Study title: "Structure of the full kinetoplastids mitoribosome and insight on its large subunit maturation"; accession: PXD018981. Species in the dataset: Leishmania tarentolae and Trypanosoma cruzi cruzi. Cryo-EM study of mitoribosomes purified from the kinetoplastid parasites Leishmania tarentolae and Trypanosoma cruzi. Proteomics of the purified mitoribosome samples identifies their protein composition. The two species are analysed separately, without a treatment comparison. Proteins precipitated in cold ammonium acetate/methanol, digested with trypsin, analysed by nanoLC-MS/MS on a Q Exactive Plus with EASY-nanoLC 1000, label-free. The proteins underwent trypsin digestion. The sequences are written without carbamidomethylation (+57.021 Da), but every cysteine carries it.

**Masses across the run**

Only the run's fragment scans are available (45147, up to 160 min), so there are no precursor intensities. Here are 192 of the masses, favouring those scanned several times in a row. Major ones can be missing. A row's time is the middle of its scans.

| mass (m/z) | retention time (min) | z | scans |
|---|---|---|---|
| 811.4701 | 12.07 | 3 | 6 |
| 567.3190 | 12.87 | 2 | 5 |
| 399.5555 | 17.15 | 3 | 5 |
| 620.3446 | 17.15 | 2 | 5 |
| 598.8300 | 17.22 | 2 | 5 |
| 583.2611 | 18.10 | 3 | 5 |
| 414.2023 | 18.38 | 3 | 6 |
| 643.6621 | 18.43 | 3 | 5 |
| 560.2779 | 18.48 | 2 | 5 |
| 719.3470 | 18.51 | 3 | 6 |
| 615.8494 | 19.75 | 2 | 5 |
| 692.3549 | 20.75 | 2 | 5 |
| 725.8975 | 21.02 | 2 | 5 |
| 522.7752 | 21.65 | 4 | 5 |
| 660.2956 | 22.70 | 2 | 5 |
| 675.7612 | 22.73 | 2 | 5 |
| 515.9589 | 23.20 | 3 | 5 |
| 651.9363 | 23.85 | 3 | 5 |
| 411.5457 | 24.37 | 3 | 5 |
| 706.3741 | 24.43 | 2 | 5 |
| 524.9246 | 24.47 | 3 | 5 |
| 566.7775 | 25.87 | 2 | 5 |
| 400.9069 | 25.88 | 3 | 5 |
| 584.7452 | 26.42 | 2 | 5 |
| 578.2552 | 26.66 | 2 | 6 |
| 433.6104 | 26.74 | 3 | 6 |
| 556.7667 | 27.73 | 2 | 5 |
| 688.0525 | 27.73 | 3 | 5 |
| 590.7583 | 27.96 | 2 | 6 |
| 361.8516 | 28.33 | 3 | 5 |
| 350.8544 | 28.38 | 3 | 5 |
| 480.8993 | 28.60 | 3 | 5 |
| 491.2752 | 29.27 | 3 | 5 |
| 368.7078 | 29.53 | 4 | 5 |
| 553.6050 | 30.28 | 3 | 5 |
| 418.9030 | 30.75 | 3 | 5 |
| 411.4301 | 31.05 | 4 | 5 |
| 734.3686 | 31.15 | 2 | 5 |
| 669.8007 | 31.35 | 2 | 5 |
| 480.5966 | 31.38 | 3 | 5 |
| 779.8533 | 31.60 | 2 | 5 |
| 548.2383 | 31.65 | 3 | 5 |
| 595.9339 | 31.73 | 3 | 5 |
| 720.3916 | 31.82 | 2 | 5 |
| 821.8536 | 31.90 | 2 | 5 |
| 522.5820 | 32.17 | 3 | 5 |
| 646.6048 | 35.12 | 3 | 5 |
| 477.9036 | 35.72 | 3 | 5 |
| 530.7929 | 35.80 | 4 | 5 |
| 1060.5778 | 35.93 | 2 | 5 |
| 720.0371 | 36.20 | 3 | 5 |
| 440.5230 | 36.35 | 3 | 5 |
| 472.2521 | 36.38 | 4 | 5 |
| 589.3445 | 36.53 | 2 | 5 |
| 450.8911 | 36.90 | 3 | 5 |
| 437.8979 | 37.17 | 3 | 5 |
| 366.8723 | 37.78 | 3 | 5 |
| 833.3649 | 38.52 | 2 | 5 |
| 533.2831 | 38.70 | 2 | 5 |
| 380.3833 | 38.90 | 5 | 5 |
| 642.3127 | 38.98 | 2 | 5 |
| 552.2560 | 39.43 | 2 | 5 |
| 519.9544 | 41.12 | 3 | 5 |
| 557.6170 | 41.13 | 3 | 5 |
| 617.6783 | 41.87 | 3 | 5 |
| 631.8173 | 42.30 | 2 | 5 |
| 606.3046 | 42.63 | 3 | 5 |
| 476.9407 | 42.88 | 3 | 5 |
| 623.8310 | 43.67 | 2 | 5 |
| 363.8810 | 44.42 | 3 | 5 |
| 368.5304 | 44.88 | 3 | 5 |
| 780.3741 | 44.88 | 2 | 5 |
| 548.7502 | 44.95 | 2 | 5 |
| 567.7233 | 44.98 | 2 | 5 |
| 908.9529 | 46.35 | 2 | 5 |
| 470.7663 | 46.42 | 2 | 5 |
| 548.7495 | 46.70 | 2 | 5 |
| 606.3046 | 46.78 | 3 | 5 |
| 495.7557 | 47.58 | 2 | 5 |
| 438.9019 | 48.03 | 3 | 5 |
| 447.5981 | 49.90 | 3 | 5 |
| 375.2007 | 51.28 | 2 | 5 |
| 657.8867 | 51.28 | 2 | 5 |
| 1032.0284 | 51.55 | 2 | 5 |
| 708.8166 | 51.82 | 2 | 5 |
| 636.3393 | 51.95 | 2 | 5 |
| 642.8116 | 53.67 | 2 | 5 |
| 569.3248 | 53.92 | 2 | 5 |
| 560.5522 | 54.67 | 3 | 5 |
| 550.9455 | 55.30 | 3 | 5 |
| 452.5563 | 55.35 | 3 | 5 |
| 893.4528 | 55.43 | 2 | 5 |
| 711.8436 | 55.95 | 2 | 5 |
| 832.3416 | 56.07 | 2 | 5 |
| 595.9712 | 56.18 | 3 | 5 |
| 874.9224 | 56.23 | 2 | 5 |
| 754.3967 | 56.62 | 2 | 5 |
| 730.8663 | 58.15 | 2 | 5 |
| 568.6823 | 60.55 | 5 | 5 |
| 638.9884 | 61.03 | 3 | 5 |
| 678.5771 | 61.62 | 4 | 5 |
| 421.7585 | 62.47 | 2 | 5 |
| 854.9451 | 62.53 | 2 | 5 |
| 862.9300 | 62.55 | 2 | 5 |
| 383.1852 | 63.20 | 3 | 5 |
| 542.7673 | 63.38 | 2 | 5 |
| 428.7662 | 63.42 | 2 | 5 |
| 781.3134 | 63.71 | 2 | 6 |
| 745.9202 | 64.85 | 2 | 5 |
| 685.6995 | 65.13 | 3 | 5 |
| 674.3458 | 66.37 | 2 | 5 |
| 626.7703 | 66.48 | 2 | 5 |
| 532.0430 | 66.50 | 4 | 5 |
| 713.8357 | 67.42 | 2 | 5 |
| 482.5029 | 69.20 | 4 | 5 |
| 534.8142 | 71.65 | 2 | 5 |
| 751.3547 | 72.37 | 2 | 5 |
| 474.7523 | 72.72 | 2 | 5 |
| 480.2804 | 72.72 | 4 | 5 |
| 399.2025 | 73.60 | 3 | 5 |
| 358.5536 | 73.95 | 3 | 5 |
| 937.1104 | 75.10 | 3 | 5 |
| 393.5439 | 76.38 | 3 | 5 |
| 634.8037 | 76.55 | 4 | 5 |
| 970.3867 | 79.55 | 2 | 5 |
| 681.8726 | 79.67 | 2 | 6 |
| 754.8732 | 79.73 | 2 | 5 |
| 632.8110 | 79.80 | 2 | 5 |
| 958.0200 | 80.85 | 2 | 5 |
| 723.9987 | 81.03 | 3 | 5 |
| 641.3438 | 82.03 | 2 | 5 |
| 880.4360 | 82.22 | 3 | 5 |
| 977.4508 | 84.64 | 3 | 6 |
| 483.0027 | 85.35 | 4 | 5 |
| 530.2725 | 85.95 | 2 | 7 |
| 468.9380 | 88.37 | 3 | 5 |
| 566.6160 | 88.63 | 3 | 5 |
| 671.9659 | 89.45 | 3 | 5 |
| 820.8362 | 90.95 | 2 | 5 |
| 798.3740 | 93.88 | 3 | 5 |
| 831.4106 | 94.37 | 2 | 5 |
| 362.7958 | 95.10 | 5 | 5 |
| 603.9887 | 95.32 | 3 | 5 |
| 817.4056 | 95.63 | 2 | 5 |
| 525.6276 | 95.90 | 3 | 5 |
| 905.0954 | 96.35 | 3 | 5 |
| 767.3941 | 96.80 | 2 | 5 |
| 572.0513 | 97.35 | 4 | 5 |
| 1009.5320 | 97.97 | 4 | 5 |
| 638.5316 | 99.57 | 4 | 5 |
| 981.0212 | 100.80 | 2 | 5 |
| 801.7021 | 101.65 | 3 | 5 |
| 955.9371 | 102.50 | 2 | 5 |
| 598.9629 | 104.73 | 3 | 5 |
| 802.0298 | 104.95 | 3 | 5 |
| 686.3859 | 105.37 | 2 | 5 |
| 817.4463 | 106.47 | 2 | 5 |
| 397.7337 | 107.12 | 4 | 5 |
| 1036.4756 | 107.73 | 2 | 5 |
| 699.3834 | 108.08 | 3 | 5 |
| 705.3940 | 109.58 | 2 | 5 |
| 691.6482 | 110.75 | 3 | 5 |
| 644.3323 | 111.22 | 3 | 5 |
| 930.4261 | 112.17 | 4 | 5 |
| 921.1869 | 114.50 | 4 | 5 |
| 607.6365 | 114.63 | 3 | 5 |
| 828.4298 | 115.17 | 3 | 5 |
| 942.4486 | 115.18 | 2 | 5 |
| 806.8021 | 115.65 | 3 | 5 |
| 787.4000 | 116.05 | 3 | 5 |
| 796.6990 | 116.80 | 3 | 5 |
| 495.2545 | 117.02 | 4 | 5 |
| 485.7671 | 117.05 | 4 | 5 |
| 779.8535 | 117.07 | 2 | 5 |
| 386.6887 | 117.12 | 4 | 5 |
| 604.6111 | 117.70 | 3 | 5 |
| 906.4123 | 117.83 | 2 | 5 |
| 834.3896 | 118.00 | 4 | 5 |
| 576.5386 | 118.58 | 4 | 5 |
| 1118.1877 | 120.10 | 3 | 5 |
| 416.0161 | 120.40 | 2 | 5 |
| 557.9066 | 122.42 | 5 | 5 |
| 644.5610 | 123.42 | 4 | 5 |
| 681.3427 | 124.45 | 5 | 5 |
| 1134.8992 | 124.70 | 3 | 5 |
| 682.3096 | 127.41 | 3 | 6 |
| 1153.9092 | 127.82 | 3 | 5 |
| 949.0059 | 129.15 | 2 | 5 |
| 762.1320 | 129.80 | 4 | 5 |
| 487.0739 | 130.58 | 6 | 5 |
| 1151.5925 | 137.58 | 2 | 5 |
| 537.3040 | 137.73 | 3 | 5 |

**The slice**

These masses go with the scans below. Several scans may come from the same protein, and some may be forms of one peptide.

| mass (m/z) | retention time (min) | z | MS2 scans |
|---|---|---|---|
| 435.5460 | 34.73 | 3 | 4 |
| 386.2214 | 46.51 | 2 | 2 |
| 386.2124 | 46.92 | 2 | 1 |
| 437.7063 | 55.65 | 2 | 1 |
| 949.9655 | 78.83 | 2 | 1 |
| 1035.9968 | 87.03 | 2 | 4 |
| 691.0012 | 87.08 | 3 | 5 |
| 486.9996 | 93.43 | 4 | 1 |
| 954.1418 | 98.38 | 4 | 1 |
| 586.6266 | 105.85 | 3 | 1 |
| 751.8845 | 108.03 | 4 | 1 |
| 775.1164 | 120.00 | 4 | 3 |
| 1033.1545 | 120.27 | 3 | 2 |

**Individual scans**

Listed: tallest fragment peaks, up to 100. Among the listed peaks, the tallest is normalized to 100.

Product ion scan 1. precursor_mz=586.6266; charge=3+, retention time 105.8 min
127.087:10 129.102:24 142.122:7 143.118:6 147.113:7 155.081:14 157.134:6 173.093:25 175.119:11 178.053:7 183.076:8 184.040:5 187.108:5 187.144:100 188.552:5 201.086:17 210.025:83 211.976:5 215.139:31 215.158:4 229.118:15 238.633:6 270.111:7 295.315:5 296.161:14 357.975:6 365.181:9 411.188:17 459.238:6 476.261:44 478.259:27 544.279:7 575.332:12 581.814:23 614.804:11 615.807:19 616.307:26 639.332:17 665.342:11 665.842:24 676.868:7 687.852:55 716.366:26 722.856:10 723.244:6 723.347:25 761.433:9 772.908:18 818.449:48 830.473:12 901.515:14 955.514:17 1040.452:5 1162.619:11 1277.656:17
Candidate peptides:
- EALDVGSMHGSVVPFGR - 99%
Protein: Mitochondrial RNA binding complex 1 subunit (C3747_6g302, A0A2V2XKK5, Trypanosoma cruzi)
Interpreted peaks: 175.12 y1 | 476.26 y4 | 238.63 y4 2+ | 575.33 y5 | 761.43 y7 | 818.45 y8 | 955.51 y9 | 478.26 y9 2+ | 615.81 y12 2+ | 665.34 y13 2+ | 722.86 y14 2+ | 201.09 b2 | 459.24 y4-NH3 | 183.08 b2-H2O | 296.16 b3-H2O | 411.19 b4-H2O | 173.09 a2 | 616.31 y12 2+ isotope

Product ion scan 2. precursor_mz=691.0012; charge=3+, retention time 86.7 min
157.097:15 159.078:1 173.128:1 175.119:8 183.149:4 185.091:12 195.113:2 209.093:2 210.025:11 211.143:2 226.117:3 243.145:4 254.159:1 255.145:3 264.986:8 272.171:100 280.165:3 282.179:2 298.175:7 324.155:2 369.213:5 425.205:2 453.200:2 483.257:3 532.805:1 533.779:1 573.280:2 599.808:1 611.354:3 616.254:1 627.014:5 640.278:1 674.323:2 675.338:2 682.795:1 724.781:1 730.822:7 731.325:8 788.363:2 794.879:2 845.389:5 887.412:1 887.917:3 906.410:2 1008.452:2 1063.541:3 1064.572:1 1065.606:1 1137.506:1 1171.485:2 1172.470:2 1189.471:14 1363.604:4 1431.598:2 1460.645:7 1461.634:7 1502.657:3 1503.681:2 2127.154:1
Candidate peptides:
- SPLANKPPEEYGNTWDPR - 99%
Protein: Uncharacterized protein (ECC02_007044, A0A7J6Y0E1, Trypanosoma cruzi)
Interpreted peaks: 175.12 y1 | 272.17 y2 | 573.28 y4 | 674.32 y5 | 788.36 y6 | 845.39 y7 | 1008.45 y8 | 1137.51 y9 | 1363.60 y11 | 1460.65 y12 | 730.82 y12 2+ | 794.88 y13 2+ | 887.41 y15 2+ | 185.09 b2 | 298.18 b3 | 369.21 b4 | 483.26 b5 | 611.35 b6 | 1063.54 b10 | 254.16 y2-H2O | 255.15 y2-NH3 | 280.17 b3-H2O | 157.10 a2 | 183.15 int. PL-CO | 195.11 int. PP | 211.14 int. PL | 243.15 int. NK | 282.18 int. PLA | 324.16 int. PPE | 453.20 int. PPEE | 731.33 y12 2+ isotope | 887.92 y15 2+ isotope

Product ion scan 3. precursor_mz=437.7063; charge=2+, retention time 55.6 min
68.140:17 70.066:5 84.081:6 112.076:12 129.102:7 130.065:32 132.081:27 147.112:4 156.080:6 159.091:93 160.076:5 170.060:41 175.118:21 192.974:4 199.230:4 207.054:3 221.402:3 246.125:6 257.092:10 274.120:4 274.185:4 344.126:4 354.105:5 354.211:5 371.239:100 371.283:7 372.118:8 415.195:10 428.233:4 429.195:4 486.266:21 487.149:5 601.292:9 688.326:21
Candidate peptides:
- WSDDPVR - 99%
Protein: Uncharacterized protein (ECC02_007044, A0A7J6Y0E1, Trypanosoma cruzi)
Interpreted peaks: 175.12 y1 | 274.19 y2 | 371.24 y3 | 486.27 y4 | 601.29 y5 | 688.33 y6 | 274.12 b2 | 354.21 y3-NH3 | 246.13 a2 | 429.20 prec-NH3 2+ | 70.07 imm. P | 159.09 imm. W

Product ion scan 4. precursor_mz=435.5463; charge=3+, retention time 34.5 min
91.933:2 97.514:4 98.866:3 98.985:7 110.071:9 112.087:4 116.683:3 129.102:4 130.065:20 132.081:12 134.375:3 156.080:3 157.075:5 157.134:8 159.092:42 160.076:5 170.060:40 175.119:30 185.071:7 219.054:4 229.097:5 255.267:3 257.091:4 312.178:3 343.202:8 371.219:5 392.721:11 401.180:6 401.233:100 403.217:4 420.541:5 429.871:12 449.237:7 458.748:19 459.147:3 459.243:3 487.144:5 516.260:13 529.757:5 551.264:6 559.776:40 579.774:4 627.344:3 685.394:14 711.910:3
Candidate peptides:
- WSDDPVRHHR - 99%
Protein: Uncharacterized protein (ECC02_007044, A0A7J6Y0E1, Trypanosoma cruzi)
Interpreted peaks: 175.12 y1 | 312.18 y2 | 449.24 y3 | 401.23 y6 2+ | 458.75 y7 2+ | 516.26 y8 2+ | 559.78 y9 2+ | 392.72 y6-NH3 2+ | 551.26 y9-NH3 2+ | 429.87 prec-NH3 3+ | 627.34 int. PVRHH | 110.07 imm. H | 112.09 imm. R-NH3 | 159.09 imm. W

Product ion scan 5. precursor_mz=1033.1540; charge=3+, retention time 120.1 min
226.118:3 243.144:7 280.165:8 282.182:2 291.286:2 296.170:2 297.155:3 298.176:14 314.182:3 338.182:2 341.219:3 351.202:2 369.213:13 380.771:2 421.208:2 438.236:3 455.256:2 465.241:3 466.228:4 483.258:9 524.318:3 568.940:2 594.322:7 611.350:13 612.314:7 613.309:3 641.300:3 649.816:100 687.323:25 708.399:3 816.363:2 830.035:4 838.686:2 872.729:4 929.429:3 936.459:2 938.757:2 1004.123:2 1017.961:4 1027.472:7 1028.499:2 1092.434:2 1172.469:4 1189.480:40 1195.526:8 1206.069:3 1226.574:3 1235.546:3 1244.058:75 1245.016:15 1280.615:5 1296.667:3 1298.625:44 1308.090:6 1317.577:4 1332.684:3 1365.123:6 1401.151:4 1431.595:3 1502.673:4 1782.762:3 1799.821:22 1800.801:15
Against scan 2, this peptide measures about 1026.46 Da heavier. Recurring here: that scan's b3, b4, b5 and b6. Shifted by that mass, divided by the ion's charge: scan 2's y2 to 1298.63 (y10 here), y12 2+ to 1244.06 (y20 2+ here), y13 2+ to 1308.09 (y21 2+ here).
Candidate peptides:
- SPLANKPPEEYGNTWDPRSGVDWYYR - 90%
Protein: Uncharacterized protein (ECC02_007044, A0A7J6Y0E1, Trypanosoma cruzi)
Interpreted peaks: 338.18 y2 | 687.32 y4 | 1298.63 y10 | 649.82 y10 2+ | 1017.96 y16 2+ | 1195.53 y19 2+ | 1244.06 y20 2+ | 1308.09 y21 2+ | 1365.12 y22 2+ | 298.18 b3 | 369.21 b4 | 483.26 b5 | 611.35 b6 | 708.40 b7 | 1799.82 b16 | 1206.07 b22 2+ | 1280.62 y10-H2O | 641.30 y10-NH3 2+ | 1235.55 y20-NH3 2+ | 280.17 b3-H2O | 351.20 b4-H2O | 465.24 b5-H2O | 466.23 b5-NH3 | 594.32 b6-NH3 | 341.22 a4 | 1027.47 prec-NH3 3+ | 243.14 int. NK | 282.18 int. PLA | 314.18 int. ANK | 524.32 int. PLANK | 612.31 int. PRSGVD

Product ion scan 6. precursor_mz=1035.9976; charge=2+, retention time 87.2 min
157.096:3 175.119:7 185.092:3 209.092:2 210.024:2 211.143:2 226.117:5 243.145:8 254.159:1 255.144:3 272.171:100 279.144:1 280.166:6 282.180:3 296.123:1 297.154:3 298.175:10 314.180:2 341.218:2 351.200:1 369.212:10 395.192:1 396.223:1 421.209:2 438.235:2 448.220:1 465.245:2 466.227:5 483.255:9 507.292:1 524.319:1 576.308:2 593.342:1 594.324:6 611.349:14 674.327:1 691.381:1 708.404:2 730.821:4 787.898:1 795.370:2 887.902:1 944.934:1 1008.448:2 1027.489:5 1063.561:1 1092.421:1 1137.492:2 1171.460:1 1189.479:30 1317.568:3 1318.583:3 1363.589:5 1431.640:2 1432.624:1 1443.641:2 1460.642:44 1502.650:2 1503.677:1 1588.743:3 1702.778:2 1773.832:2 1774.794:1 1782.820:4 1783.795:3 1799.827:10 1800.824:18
Same neutral mass as scan 2, at another charge and at about the same time. Recurring here: scan 2's y1, y2, y5, y8, y9, y11, y12 and y12 2+.
Candidate peptides:
- SPLANKPPEEYGNTWDPR - 99%
Protein: Uncharacterized protein (ECC02_007044, A0A7J6Y0E1, Trypanosoma cruzi)
Interpreted peaks: 175.12 y1 | 272.17 y2 | 674.33 y5 | 1008.45 y8 | 1137.49 y9 | 1363.59 y11 | 1460.64 y12 | 730.82 y12 2+ | 1588.74 y13 | 1702.78 y14 | 1773.83 y15 | 185.09 b2 | 298.18 b3 | 369.21 b4 | 483.26 b5 | 611.35 b6 | 708.40 b7 | 1799.83 b16 | 254.16 y2-H2O | 255.14 y2-NH3 | 280.17 b3-H2O | 351.20 b4-H2O | 465.25 b5-H2O | 466.23 b5-NH3 | 593.34 b6-H2O | 594.32 b6-NH3 | 691.38 b7-NH3 | 157.10 a2 | 341.22 a4 | 1027.49 prec-NH3 2+ | 211.14 int. PL | 243.15 int. NK | 282.18 int. PLA | 314.18 int. ANK | 396.22 int. PLAN | 524.32 int. PLANK | 1800.82 b16 isotope

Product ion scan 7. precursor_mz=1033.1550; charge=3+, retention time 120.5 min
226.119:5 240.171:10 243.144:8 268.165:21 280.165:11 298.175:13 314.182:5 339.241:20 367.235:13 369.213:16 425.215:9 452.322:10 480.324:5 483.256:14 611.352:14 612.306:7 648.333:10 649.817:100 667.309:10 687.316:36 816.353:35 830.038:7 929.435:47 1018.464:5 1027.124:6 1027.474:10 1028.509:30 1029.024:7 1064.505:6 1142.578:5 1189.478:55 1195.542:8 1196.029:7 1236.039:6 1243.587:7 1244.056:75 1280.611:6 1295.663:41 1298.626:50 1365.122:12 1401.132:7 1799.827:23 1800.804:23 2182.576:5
The same precursor as scan 5 and at about the same time. The peaks in common include that scan's b4, b5, b6, b16, y10, y10 2+, y20 2+ and y22 2+.
Candidate peptides:
- SPLANKPPEEYGNTWDPRSGVDWYYR - 90%
Protein: Uncharacterized protein (ECC02_007044, A0A7J6Y0E1, Trypanosoma cruzi)
Interpreted peaks: 1298.63 y10 | 649.82 y10 2+ | 1244.06 y20 2+ | 1365.12 y22 2+ | 298.18 b3 | 369.21 b4 | 483.26 b5 | 611.35 b6 | 1799.83 b16 | 1280.61 y10-H2O | 280.17 b3-H2O | 1027.47 prec-NH3 3+ | 243.14 int. NK | 314.18 int. ANK | 612.31 int. PRSGVD

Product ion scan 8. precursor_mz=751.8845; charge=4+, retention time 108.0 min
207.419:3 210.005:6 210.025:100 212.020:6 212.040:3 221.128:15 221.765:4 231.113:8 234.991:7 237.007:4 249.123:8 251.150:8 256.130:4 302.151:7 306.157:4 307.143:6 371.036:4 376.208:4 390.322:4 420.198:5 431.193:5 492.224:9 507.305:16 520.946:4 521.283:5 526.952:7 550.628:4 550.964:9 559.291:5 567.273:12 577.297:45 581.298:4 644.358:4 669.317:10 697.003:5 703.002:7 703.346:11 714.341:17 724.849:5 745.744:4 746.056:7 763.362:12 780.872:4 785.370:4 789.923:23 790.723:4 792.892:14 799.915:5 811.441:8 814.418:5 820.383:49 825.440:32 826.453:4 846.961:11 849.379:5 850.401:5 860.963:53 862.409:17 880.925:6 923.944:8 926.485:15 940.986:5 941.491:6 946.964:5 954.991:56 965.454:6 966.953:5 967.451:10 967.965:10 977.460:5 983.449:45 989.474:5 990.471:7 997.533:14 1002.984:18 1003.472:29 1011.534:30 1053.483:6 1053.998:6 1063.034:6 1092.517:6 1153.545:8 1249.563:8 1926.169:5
Candidate peptides:
- SPAYKELHRPALTNAAMGLYGGEPGFEK - 90%
Protein: Mitochondrial RNA binding complex 1 subunit (C3747_6g302, A0A2V2XKK5, Trypanosoma cruzi)
Interpreted peaks: 577.30 y5 | 763.36 y7 | 820.38 y8 | 983.45 y9 | 492.22 y9 2+ | 1153.55 y11 | 256.13 b3 | 926.49 b8 | 789.92 b14 2+ | 526.95 b14 3+ | 825.44 b15 2+ | 550.63 b15 3+ | 860.96 b16 2+ | 954.99 b18 2+ | 1011.53 b19 2+ | 559.29 y5-H2O | 669.32 y13-H2O 2+ | 251.15 int. LH | 302.15 int. MGL | 431.19 int. EPGF

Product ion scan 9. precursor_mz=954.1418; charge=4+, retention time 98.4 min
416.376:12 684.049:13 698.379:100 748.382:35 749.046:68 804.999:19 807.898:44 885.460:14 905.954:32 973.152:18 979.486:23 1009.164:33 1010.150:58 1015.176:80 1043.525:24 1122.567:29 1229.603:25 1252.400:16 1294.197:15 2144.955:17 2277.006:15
Candidate peptides: no reliable match

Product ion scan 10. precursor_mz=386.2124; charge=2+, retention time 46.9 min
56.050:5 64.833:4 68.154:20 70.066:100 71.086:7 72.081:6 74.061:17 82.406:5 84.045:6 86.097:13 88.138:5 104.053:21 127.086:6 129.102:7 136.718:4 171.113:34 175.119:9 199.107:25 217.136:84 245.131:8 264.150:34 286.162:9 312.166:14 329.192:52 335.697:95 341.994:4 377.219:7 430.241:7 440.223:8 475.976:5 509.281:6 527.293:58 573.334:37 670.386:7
Candidate peptides:
- MLPTPGR - 75%
Protein: Mitochondrial RNA binding complex 1 subunit (C3747_6g302, A0A2V2XKK5, Trypanosoma cruzi), if the peptide is right
Interpreted peaks: 175.12 y1 | 329.19 y3 | 430.24 y4 | 527.29 y5 | 264.15 y5 2+ | 245.13 b2 | 312.17 y3-NH3 | 509.28 y5-H2O | 217.14 a2 | 171.11 int. PT-CO | 199.11 int. PT | 70.07 imm. P | 74.06 imm. T | 86.10 imm. L/I | 104.05 imm. M

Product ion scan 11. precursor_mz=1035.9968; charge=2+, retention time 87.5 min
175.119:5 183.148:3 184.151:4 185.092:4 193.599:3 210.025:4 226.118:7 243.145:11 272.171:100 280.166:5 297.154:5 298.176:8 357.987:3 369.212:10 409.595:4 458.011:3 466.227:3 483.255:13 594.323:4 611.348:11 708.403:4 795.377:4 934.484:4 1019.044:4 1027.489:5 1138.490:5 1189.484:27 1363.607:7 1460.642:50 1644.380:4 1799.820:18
The same precursor as scan 6 and at about the same time. The peaks in common include that scan's b4, b5, b6, b7, b16, y1, y2 and y12.
Candidate peptides:
- SPLANKPPEEYGNTWDPR - 99%
Protein: Uncharacterized protein (ECC02_007044, A0A7J6Y0E1, Trypanosoma cruzi)
Interpreted peaks: 175.12 y1 | 272.17 y2 | 1460.64 y12 | 185.09 b2 | 298.18 b3 | 369.21 b4 | 483.26 b5 | 611.35 b6 | 708.40 b7 | 1799.82 b16 | 280.17 b3-H2O | 466.23 b5-NH3 | 594.32 b6-NH3 | 1027.49 prec-NH3 2+ | 243.15 int. NK

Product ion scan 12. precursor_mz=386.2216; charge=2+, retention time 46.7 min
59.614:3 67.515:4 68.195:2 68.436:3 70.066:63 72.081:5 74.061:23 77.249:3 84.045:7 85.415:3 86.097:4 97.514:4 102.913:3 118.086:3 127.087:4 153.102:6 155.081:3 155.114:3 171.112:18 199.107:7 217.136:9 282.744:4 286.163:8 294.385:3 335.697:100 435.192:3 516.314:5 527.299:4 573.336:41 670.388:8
Candidate peptides:
- TPGERLV - 70%
Protein: Mitochondrial RNA binding complex 1 subunit (C3747_6g302, A0A2V2XKK5, Trypanosoma cruzi), if the peptide is right
Interpreted peaks: 118.09 y1 | 516.31 y4 | 573.34 y5 | 670.39 y6 | 335.70 y6 2+ | 199.11 b2 | 74.06 a1 | 171.11 a2 | 127.09 int. PG-CO | 155.08 int. PG | 70.07 imm. P | 72.08 imm. V | 84.05 imm. E-H2O | 86.10 imm. L/I

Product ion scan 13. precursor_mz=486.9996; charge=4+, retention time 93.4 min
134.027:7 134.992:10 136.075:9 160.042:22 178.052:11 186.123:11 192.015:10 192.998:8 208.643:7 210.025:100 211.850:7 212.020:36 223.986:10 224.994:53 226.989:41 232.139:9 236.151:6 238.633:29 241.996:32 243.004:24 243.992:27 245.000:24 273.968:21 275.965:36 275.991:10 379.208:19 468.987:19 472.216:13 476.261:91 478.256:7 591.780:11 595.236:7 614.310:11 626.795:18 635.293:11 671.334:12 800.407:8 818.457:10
Candidate peptides:
- GKEALDVGSMHGSVVPFGR picked at isotope +2 - 90%
Protein: Mitochondrial RNA binding complex 1 subunit (C3747_6g302, A0A2V2XKK5, Trypanosoma cruzi)
Interpreted peaks: 232.14 y2 | 379.21 y3 | 476.26 y4 | 238.63 y4 2+ | 818.46 y8 | 478.26 y9 2+ | 186.12 b2 | 614.31 b6 | 591.78 b12 2+ | 635.29 b13 2+

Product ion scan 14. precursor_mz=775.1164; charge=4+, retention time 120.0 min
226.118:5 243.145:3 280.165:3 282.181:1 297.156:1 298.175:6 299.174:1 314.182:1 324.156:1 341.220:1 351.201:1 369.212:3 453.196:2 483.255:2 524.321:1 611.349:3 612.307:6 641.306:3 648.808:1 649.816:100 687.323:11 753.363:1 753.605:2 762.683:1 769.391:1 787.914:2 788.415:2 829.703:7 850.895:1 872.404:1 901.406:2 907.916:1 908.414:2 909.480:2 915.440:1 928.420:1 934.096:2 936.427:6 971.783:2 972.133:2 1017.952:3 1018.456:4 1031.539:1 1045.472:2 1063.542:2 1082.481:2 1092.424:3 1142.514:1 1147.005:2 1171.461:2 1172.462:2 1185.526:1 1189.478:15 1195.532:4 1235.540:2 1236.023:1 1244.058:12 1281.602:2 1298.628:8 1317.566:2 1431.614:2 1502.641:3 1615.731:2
Same neutral mass as scan 5, at another charge and at about the same time. The peaks in common include scan 5's b5, b6, y4, y10, y10 2+, y16 2+, y19 2+ and y20 2+.
Candidate peptides:
- SPLANKPPEEYGNTWDPRSGVDWYYR - 99%
Protein: Uncharacterized protein (ECC02_007044, A0A7J6Y0E1, Trypanosoma cruzi)
Interpreted peaks: 687.32 y4 | 901.41 y6 | 1045.47 y8 | 1298.63 y10 | 649.82 y10 2+ | 850.90 y13 2+ | 907.92 y14 2+ | 936.43 y15 2+ | 1017.95 y16 2+ | 1082.48 y17 2+ | 1147.01 y18 2+ | 1195.53 y19 2+ | 1244.06 y20 2+ | 829.70 y20 3+ | 872.40 y21 3+ | 934.10 y23 3+ | 971.78 y24 3+ | 753.36 y25 4+ | 298.18 b3 | 369.21 b4 | 483.26 b5 | 611.35 b6 | 1063.54 b10 | 1281.60 y10-NH3 | 641.31 y10-NH3 2+ | 1235.54 y20-NH3 2+ | 280.17 b3-H2O | 351.20 b4-H2O | 341.22 a4 | 243.15 int. NK | 282.18 int. PLA | 299.17 int. LAN | 314.18 int. ANK | 324.16 int. PPE | 453.20 int. PPEE | 524.32 int. PLANK | 612.31 int. PRSGVD | 908.41 y14 2+ isotope | 1018.46 y16 2+ isotope

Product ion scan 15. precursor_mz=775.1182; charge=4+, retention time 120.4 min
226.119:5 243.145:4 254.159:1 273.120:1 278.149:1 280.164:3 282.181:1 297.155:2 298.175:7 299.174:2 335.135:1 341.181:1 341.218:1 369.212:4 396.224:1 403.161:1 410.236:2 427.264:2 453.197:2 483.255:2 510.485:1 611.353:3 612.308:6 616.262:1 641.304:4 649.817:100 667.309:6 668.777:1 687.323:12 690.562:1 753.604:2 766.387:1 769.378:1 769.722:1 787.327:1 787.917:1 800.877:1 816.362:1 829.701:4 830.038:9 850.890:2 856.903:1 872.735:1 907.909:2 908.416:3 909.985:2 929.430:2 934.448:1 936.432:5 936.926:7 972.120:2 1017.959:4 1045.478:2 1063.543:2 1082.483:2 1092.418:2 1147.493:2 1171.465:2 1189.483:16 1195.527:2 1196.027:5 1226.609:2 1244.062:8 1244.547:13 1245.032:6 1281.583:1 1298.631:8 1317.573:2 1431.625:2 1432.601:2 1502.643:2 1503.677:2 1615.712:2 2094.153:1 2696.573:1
The same neutral mass as scan 7, at another charge and at about the same time. Recurring here: scan 7's b3, b4, b5, b6, y10, y10 2+ and y20 2+.
Candidate peptides:
- SPLANKPPEEYGNTWDPRSGVDWYYR - 99%
Protein: Uncharacterized protein (ECC02_007044, A0A7J6Y0E1, Trypanosoma cruzi)
Interpreted peaks: 687.32 y4 | 1045.48 y8 | 1298.63 y10 | 649.82 y10 2+ | 850.89 y13 2+ | 907.91 y14 2+ | 936.43 y15 2+ | 1017.96 y16 2+ | 1082.48 y17 2+ | 1195.53 y19 2+ | 1244.06 y20 2+ | 829.70 y20 3+ | 298.18 b3 | 369.21 b4 | 483.26 b5 | 611.35 b6 | 1063.54 b10 | 1226.61 b11 | 1281.58 y10-NH3 | 641.30 y10-NH3 2+ | 280.16 b3-H2O | 341.22 a4 | 243.15 int. NK | 273.12 int. GNT | 282.18 int. PLA | 299.17 int. LAN | 335.14 int. YGN | 396.22 int. PLAN | 403.16 int. TWD | 427.26 int. LANK | 453.20 int. PPEE | 612.31 int. PRSGVD | 616.26 int. PPEEY | 830.04 y20 3+ isotope | 908.42 y14 2+ isotope | 936.93 y15 2+ isotope | 1196.03 y19 2+ isotope

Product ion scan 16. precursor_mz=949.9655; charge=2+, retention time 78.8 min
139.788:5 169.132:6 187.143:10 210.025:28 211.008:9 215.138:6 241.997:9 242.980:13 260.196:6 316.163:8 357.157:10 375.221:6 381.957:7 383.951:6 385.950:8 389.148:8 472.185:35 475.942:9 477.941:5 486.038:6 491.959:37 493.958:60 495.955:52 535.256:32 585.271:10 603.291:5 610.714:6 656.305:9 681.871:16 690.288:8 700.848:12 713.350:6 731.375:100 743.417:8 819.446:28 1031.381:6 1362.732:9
Candidate peptides: not identified

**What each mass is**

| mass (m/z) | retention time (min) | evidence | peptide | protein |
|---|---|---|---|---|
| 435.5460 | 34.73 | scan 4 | WSDDPVRHHR | Uncharacterized protein (A0A7J6Y0E1) |
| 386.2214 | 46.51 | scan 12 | TPGERLV (uncertain) | Mitochondrial RNA binding complex 1 subunit (A0A2V2XKK5), if the peptide is right |
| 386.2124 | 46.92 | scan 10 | MLPTPGR (uncertain) | Mitochondrial RNA binding complex 1 subunit (A0A2V2XKK5), if the peptide is right |
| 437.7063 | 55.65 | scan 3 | WSDDPVR | Uncharacterized protein (A0A7J6Y0E1) |
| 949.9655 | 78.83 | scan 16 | unknown | - |
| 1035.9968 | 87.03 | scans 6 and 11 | SPLANKPPEEYGNTWDPR | Uncharacterized protein (A0A7J6Y0E1) |
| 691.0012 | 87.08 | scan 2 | SPLANKPPEEYGNTWDPR | Uncharacterized protein (A0A7J6Y0E1) |
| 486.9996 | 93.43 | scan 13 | GKEALDVGSMHGSVVPFGR picked at isotope +2 | Mitochondrial RNA binding complex 1 subunit (A0A2V2XKK5) |
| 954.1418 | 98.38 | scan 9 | unknown | - |
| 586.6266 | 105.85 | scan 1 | EALDVGSMHGSVVPFGR | Mitochondrial RNA binding complex 1 subunit (A0A2V2XKK5) |
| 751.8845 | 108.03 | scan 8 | SPAYKELHRPALTNAAMGLYGGEPGFEK | Mitochondrial RNA binding complex 1 subunit (A0A2V2XKK5) |
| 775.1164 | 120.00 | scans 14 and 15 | SPLANKPPEEYGNTWDPRSGVDWYYR | Uncharacterized protein (A0A7J6Y0E1) |
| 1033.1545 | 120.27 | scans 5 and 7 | SPLANKPPEEYGNTWDPRSGVDWYYR | Uncharacterized protein (A0A7J6Y0E1) |

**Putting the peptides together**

- Scans 1, 8 and 13: 3 peptides of Mitochondrial RNA binding complex 1 subunit (C3747_6g302, A0A2V2XKK5, Trypanosoma cruzi). These scans cover residues 57-84 and 642-660 of its 667 residues. Scans 10 and 12 may belong here too.
- Scans 2, 3, 4, 5, 6, 7, 11, 14 and 15: 4 peptides of Uncharacterized protein (ECC02_007044, A0A7J6Y0E1, Trypanosoma cruzi). These scans cover residues 43-68 and 83-92 of its 285 residues.